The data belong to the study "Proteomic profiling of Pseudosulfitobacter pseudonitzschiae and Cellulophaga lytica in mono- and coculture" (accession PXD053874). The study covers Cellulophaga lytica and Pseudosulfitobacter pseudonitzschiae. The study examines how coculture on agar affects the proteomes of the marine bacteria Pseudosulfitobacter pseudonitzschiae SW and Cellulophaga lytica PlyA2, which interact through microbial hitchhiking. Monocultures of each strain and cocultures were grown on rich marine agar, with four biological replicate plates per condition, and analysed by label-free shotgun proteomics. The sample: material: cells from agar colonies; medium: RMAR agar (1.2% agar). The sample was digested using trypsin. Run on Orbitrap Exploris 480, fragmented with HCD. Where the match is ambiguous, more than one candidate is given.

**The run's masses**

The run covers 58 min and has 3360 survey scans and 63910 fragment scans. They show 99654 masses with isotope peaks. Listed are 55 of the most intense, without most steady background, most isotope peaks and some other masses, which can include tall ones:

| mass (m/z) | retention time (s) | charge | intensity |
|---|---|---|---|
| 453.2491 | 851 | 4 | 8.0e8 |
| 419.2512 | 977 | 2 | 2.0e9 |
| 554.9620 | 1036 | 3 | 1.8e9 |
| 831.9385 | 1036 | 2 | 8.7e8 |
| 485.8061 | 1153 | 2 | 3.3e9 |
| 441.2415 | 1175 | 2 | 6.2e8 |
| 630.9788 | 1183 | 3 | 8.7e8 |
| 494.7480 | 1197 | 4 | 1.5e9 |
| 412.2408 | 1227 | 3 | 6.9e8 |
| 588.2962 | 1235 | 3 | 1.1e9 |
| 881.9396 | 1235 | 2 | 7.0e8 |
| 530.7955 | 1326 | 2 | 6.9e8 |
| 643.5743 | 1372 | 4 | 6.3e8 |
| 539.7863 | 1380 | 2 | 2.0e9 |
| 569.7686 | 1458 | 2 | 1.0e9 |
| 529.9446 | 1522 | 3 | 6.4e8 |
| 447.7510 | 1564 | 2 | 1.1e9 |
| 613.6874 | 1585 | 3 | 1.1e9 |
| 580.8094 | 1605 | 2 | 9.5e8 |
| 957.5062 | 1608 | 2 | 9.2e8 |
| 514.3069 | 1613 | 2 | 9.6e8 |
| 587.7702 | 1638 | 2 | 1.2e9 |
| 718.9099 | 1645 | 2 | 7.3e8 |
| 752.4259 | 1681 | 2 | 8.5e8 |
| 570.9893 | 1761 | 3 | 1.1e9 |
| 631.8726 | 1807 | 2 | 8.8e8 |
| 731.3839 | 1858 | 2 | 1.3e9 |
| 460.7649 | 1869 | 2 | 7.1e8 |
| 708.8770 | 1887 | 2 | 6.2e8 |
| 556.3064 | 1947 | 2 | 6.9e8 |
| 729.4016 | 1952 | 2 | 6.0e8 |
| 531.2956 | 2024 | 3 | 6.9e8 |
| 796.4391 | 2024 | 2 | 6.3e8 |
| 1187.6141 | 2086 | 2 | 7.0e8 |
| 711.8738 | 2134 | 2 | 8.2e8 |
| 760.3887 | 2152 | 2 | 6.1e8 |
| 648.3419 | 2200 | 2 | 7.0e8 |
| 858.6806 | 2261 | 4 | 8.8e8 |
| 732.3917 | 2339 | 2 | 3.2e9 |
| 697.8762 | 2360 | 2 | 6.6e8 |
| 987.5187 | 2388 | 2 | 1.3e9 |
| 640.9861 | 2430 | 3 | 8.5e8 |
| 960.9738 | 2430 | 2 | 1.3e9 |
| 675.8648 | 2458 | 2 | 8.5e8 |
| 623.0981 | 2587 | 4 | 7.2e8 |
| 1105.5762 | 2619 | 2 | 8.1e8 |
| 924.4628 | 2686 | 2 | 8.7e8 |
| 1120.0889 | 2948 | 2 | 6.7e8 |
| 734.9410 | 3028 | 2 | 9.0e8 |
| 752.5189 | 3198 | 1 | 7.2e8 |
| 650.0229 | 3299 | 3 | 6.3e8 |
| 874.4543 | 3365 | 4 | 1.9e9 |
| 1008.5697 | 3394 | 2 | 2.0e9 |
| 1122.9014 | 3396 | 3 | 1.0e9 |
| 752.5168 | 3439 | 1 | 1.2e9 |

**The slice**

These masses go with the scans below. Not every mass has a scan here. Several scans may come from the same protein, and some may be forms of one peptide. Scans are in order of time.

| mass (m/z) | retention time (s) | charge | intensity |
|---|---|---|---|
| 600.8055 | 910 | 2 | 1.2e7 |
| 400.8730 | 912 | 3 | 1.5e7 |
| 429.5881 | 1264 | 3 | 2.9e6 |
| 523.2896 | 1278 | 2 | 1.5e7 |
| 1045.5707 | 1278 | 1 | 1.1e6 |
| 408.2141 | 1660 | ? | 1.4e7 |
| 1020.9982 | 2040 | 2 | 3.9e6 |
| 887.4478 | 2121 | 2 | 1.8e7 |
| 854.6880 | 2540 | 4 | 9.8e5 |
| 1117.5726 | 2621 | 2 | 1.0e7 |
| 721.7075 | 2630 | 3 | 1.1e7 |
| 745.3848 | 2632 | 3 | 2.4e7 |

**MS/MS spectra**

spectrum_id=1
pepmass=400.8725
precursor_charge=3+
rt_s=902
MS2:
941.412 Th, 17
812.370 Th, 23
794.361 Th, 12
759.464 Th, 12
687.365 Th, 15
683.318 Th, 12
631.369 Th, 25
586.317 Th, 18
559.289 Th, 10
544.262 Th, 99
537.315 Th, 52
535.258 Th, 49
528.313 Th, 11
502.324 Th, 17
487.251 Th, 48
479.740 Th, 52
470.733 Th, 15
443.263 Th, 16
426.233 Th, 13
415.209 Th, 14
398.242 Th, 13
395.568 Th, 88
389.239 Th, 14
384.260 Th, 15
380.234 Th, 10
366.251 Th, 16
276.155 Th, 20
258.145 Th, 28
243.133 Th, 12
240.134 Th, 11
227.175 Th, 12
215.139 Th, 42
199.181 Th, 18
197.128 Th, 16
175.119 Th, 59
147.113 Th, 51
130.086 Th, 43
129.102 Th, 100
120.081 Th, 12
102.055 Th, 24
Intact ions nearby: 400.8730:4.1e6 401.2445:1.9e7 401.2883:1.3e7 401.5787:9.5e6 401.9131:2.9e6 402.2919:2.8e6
First choice: LEENRPWEK
Confidence: very strong
Interpreted peaks: 102.055 imm(E), 129.102 y1-18, 130.086 y1-17, 147.113 y1, 215.139 a2, 243.133 b2, 258.145 y2-18, 276.155 y2, 470.733 y7-18^2, 479.740 y7^2, 535.258 y8-18^2, 544.262 y8^2, 559.289 y4
Probably co-isolated: KGTGVKELLEK/3 at m/z 401.24, with 389.239 y3, 443.263 b5, 502.324 y4, 631.369 y5, 759.464 y6

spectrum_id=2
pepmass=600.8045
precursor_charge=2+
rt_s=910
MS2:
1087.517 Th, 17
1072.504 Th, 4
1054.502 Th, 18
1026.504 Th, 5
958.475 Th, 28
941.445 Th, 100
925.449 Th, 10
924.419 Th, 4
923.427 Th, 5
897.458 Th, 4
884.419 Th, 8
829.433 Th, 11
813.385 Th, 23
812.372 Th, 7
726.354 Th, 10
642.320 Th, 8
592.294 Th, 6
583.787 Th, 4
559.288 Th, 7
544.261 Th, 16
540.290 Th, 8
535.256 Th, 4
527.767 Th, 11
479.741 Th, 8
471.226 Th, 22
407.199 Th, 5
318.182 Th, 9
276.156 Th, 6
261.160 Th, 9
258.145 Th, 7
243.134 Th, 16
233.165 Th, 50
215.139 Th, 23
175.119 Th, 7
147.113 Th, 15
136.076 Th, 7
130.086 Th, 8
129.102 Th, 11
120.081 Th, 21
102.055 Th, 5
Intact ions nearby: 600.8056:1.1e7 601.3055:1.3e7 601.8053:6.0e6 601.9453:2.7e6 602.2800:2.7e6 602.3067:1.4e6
The same neutral mass as scan 1, in a different charge state and at about the same time. The peaks in common include that scan's b2, y1, y2, y4, y7^2 and y8^2.
First choice: LEENRPWEK
Confidence: very strong
Interpreted peaks: 102.055 imm(E), 129.102 y1-18, 130.086 y1-17, 147.113 y1, 215.139 a2, 243.134 b2, 258.145 y2-18, 276.156 y2, 471.226 y7-17^2, 479.741 y7^2, 535.256 y8-18^2, 544.261 y8^2, 559.288 y4, 592.294 precursor-17^2, 642.320 b5, 829.433 y6, 897.458 a7, 925.449 b7, 941.445 y7-17, 958.475 y7, 1026.504 a8, 1054.502 b8, 1087.517 y8
Probably co-isolated: FIGASGEHIDR/2 at m/z 601.30, with 175.119 y1, 261.160 b2, 318.182 b3, 540.290 y4, 726.354 y6, 813.385 y7, 884.419 y8

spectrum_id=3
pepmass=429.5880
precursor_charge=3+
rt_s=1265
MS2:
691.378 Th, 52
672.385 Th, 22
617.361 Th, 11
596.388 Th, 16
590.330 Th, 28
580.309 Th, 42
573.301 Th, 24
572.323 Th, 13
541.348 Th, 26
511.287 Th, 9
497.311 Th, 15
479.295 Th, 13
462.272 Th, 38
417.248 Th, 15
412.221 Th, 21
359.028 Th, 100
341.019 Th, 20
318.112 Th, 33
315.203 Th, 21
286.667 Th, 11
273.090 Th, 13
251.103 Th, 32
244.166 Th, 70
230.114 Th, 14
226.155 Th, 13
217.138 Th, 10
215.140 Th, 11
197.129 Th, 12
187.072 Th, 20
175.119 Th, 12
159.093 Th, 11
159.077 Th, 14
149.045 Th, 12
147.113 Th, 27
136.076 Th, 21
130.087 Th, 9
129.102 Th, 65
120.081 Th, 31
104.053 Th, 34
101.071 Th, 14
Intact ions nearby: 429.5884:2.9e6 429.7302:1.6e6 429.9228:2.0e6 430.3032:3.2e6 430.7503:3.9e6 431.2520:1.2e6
First choice: IKGPTVTQFAPK
Confidence: very strong
Interpreted peaks: 101.071 imm(Q), 120.081 imm(F), 129.102 y1-18, 130.087 y1-17, 147.113 y1, 226.155 y2-18, 244.166 y2, 315.203 y3, 462.272 y4, 479.295 b5-18, 497.311 b5, 573.301 y5-17, 590.330 y5, 691.378 y6

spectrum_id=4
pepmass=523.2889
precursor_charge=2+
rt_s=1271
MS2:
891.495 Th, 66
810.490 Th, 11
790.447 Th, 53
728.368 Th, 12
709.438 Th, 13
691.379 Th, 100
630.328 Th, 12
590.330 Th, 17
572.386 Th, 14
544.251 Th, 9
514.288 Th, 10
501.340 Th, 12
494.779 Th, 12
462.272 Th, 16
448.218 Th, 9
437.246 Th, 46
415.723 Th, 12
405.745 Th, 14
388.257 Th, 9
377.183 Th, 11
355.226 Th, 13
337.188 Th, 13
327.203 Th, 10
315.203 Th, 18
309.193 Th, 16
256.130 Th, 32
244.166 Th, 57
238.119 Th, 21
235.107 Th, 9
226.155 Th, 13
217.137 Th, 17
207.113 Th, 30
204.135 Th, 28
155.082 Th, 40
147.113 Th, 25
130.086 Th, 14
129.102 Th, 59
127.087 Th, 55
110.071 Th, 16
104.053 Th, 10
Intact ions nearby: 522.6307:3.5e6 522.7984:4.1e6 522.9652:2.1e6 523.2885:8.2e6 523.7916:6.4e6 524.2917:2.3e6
Relative to scan 3, the neutral mass is about 241.18 Da lighter. Recurring here: scan 3's y1, y2, y3, y4, y5 and y6. Moved by the same mass: that scan's b5 to 256.130 (b3 here).
First choice: GPTVTQFAPK
Confidence: very strong
Interpreted peaks: 127.087 a2, 129.102 y1-18, 130.086 y1-17, 147.113 y1, 155.082 b2, 226.155 y2-18, 238.119 b3-18, 244.166 y2, 256.130 b3, 315.203 y3, 337.188 b4-18, 377.183 internal TQF, 437.246 y8-18^2, 448.218 internal TQFA, 462.272 y4, 494.779 y9^2, 514.288 precursor-18^2, 590.330 y5, 691.379 y6, 790.447 y7, 891.495 y8

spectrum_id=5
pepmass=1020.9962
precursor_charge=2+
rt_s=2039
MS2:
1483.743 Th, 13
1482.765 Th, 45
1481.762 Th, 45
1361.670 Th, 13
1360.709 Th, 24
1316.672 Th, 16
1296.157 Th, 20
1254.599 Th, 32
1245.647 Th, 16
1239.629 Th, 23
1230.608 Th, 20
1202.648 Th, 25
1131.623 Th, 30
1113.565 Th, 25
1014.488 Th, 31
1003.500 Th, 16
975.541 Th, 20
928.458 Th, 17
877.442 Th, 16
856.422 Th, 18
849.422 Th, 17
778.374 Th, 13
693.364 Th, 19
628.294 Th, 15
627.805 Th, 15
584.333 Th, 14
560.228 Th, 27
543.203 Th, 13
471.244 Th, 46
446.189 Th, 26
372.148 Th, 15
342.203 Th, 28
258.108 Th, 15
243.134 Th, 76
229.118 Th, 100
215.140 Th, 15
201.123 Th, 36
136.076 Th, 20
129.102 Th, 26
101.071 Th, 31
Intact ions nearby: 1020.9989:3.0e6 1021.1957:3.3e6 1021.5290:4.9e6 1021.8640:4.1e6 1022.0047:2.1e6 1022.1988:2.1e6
First choice: TSQENPGTIVSAYKDNVAF
Confidence: strong
Interpreted peaks: 101.071 imm(Q), 136.076 imm(Y), 446.189 b4, 543.203 b5-17, 560.228 b5, 693.364 y6, 856.422 y7, 1014.488 y9, 1113.565 y10, 1481.762 y14, 1482.765 y14 isotope

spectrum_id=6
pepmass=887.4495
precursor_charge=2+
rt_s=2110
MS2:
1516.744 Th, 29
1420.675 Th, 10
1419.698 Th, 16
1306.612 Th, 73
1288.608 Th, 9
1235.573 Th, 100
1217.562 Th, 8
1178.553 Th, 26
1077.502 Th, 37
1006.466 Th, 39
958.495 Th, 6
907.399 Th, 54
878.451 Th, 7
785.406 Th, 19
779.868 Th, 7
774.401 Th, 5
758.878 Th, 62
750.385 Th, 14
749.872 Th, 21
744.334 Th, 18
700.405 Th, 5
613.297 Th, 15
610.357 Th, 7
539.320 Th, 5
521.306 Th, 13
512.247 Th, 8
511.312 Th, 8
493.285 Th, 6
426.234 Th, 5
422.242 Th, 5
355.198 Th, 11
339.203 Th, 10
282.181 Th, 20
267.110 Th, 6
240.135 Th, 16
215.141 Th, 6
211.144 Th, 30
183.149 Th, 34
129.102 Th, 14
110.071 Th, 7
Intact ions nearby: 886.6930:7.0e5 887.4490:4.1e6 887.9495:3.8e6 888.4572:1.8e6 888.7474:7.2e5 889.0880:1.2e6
First choice: GSLPLAGTAVYMTSYSR
Confidence: very strong
Interpreted peaks: 183.149 internal LP-28, 211.144 internal LP, 240.135 b3-18, 282.181 internal PLA, 339.203 internal PLAG, 355.198 b4, 512.247 y4, 521.306 b6-18, 539.320 b6, 613.297 y5, 744.334 y6, 749.872 y14-18^2, 758.878 y14^2, 907.399 y7, 1006.466 y8, 1077.502 y9, 1178.553 y10, 1217.562 y11-18, 1235.573 y11, 1288.608 y12-18, 1306.612 y12, 1419.698 y13, 1516.744 y14

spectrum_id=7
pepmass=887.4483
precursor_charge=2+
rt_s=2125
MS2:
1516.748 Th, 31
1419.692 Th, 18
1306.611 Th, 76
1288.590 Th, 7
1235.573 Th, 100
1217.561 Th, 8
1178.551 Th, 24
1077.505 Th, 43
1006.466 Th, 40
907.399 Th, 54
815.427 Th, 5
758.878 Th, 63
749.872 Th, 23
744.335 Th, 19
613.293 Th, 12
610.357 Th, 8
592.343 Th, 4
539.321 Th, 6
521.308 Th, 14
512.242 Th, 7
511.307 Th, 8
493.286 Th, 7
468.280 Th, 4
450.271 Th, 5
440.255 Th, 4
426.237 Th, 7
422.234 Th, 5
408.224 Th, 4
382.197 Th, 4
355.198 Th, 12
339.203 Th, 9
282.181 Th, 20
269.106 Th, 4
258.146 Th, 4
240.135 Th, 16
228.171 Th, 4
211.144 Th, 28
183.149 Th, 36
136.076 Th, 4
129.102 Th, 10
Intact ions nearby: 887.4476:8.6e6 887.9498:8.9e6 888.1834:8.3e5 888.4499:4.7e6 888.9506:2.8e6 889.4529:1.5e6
The same precursor as scan 6 and at about the same time. Recurring here: scan 6's y8, y9, y10, y11, y12, y13, y14 and y14^2.
First choice: GSLPLAGTAVYMTSYSR
Confidence: very strong
Interpreted peaks: 136.076 imm(Y), 183.149 internal LP-28, 211.144 internal LP, 240.135 b3-18, 258.146 b3, 282.181 internal PLA, 339.203 internal PLAG, 355.198 b4, 450.271 b5-18, 468.280 b5, 512.242 y4, 521.308 b6-18, 539.321 b6, 613.293 y5, 744.335 y6, 749.872 y14-18^2, 758.878 y14^2, 907.399 y7, 1006.466 y8, 1077.505 y9, 1178.551 y10, 1217.561 y11-18, 1235.573 y11, 1288.590 y12-18, 1306.611 y12, 1419.692 y13, 1516.748 y14

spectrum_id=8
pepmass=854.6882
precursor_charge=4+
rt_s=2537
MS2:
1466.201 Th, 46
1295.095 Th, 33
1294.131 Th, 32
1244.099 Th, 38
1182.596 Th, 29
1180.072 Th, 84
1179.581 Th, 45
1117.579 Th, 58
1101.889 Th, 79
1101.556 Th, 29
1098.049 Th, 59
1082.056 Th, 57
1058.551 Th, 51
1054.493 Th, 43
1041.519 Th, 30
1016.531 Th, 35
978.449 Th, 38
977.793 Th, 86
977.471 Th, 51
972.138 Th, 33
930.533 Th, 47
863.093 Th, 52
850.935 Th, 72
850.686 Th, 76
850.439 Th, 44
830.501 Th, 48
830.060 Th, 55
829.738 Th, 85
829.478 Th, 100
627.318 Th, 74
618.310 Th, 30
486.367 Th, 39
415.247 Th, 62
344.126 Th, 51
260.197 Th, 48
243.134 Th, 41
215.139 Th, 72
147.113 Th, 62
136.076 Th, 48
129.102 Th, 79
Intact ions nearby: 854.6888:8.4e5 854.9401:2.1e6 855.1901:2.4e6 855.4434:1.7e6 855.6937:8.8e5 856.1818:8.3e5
Relative to scan 2, the neutral mass is about 2215.13 Da heavier. Recurring here: scan 2's b2, b8 and y1.
First choice: LEENRPWEKAMEERPWLYQTPMDILIK
Confidence: very strong
Interpreted peaks: 129.102 y1-18, 136.076 imm(Y), 147.113 y1, 215.139 a2, 243.134 b2, 260.197 y2, 415.247 y7^2, 486.367 y4, 618.310 b10-18^2, 627.318 b10^2, 829.478 y7, 850.439 precursor-17^4, 850.686 precursor-17^4 isotope, 850.935 precursor-17^4 2nd isotope, 863.093 b20^3, 930.533 y8, 977.471 b23^3, 1016.531 y16^2, 1054.493 b8, 1058.551 y25^3, 1082.056 y17^2, 1098.049 b17^2, 1101.556 y26^3, 1101.889 y26^3 isotope, 1117.579 y18^2, 1179.581 b18^2, 1180.072 b18^2 isotope, 1182.596 b9, 1294.131 b20^2

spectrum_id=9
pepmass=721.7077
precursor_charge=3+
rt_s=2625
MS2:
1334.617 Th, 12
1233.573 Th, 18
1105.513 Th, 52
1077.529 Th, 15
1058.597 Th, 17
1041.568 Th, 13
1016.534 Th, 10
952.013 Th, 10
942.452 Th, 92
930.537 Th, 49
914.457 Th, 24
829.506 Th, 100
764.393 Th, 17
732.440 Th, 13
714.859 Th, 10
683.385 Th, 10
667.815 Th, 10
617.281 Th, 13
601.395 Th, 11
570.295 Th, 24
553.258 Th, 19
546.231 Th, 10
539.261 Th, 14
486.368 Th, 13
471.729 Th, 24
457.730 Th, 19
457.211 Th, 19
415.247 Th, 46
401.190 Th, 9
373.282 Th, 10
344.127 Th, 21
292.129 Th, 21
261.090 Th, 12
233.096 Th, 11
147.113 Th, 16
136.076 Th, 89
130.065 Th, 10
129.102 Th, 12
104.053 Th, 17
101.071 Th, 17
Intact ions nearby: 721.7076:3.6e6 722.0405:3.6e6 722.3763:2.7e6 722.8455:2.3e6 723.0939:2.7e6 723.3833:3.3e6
Against scan 8, this peptide measures about 1252.62 Da lighter. Recurring here: that scan's y1, y4, y7^2, y8 and y16^2. Shifted by that mass, divided by the ion's charge: that scan's b17^2 to 471.729 (b7^2 here), b18^2 to 553.258 (b8^2 here), b20^2 to 667.815 (b10^2 here).
First choice: MEERPWLYQTPMDILIK
Confidence: very strong
Interpreted peaks: 101.071 imm(Q), 104.053 imm(M), 129.102 y1-18, 136.076 imm(Y), 147.113 y1, 233.096 a2, 261.090 b2, 292.129 internal YQ, 344.127 internal PMD, 373.282 y3, 415.247 y7^2, 457.211 internal PMDI, 471.729 b7^2, 486.368 y4, 546.231 b4, 553.258 b8^2, 570.295 internal PMDIL, 601.395 y5, 617.281 b9^2, 667.815 b10^2, 683.385 internal PMDILI, 732.440 y6, 914.457 a7, 930.537 y8, 942.452 b7, 952.013 y15^2, 1016.534 y16^2, 1041.568 y9-17, 1058.597 y9, 1105.513 b8, 1233.573 b9, 1334.617 b10

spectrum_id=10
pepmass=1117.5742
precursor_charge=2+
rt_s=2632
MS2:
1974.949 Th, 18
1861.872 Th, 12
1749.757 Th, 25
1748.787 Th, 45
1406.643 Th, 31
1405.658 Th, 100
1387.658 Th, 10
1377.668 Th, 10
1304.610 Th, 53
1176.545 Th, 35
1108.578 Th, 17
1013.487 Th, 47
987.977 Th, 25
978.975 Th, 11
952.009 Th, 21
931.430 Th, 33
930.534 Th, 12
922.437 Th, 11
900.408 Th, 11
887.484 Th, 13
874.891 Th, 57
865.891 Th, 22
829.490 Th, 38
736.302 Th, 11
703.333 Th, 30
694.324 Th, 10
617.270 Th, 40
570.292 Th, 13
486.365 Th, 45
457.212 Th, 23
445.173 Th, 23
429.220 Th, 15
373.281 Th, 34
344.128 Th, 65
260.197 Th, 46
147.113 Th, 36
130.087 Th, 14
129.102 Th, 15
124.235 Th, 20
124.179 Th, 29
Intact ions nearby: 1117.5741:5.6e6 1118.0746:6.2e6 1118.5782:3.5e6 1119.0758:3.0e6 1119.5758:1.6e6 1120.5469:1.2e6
Relative to scan 9, this peptide measures about 71.03 Da heavier. The peaks in common include scan 9's y1, y3, y4, y8 and y15^2. Moved by the same mass: that scan's b4 to 617.270 (b5 here), b7 to 1013.487 (b8 here), b8 to 1176.545 (b9 here), b9 to 1304.610 (b10 here), b10 to 1405.658 (b11 here).
First choice: AMEERPWLYQTPMDILIK
Confidence: very strong
Interpreted peaks: 129.102 y1-18, 130.087 y1-17, 147.113 y1, 260.197 y2, 344.128 internal PMD, 373.281 y3, 445.173 internal TPMD, 457.212 internal PMDI, 486.365 y4, 570.292 internal PMDIL, 617.270 b5, 694.324 b11-18^2, 703.333 b11^2, 829.490 y7, 865.891 b14-18^2, 874.891 b14^2, 887.484 y14^2, 900.408 b7, 922.437 b15-18^2, 930.534 y8, 931.430 b15^2, 952.009 y15^2, 978.975 b16-18^2, 987.977 b16^2, 1013.487 b8, 1176.545 b9, 1304.610 b10, 1377.668 a11, 1387.658 b11-18, 1405.658 b11, 1748.787 b14, 1861.872 b15, 1974.949 b16

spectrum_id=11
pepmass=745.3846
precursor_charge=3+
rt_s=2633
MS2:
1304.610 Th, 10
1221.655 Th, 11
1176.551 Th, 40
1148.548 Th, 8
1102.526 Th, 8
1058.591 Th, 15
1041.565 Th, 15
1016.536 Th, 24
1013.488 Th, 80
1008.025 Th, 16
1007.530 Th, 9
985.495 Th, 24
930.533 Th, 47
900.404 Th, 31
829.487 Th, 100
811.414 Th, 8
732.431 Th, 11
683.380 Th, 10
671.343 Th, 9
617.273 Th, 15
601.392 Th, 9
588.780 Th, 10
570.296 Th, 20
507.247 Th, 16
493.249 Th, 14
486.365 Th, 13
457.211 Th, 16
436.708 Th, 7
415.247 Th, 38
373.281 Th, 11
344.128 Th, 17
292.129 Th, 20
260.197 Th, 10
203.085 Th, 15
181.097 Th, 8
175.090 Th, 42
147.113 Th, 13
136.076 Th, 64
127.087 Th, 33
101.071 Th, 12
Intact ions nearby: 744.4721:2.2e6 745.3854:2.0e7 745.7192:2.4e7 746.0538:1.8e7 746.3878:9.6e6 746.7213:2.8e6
The same neutral mass as scan 10, at another charge and at about the same time. Recurring here: scan 10's b9, b10, y1, y2, y3, y4, y7 and y8.
First choice: AMEERPWLYQTPMDILIK
Confidence: very strong
Interpreted peaks: 101.071 imm(Q), 136.076 imm(Y), 147.113 y1, 175.090 a2, 203.085 b2, 260.197 y2, 292.129 internal YQ, 344.128 internal PMD, 373.281 y3, 415.247 y7^2, 457.211 internal PMDI, 486.365 y4, 507.247 b8^2, 570.296 internal PMDIL, 588.780 b9^2, 601.392 y5, 617.273 b5, 683.380 internal PMDILI, 732.431 y6, 829.487 y7, 900.404 b7, 930.533 y8, 985.495 a8, 1007.530 y16-18^2, 1008.025 y16-17^2, 1013.488 b8, 1016.536 y16^2, 1041.565 y9-17, 1058.591 y9, 1176.551 b9, 1221.655 y10, 1304.610 b10

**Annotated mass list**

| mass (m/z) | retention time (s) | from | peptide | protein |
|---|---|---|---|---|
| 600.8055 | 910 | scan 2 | LEENRPWEK | purL |
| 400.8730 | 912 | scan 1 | LEENRPWEK | purL |
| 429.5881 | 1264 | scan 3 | IKGPTVTQFAPK | purL |
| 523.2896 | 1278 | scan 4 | GPTVTQFAPK | purL |
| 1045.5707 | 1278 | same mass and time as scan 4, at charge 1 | GPTVTQFAPK | purL |
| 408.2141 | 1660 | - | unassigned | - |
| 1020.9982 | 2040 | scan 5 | TSQENPGTIVSAYKDNVAF | purL |
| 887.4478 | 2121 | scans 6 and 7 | GSLPLAGTAVYMTSYSR | purL |
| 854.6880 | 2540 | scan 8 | LEENRPWEKAMEERPWLYQTPMDILIK | purL |
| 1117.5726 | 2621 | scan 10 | AMEERPWLYQTPMDILIK | purL |
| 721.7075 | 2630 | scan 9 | MEERPWLYQTPMDILIK | purL |
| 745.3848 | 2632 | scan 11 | AMEERPWLYQTPMDILIK | purL |

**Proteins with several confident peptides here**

- Scans 1, 2, 3, 4, 5, 6, 7, 8, 9, 10 and 11: 8 peptides of Phosphoribosylformylglycinamidine synthase (purL, F0RIM6). These scans cover residues 207-237 and 290-333 of its 1231 residues.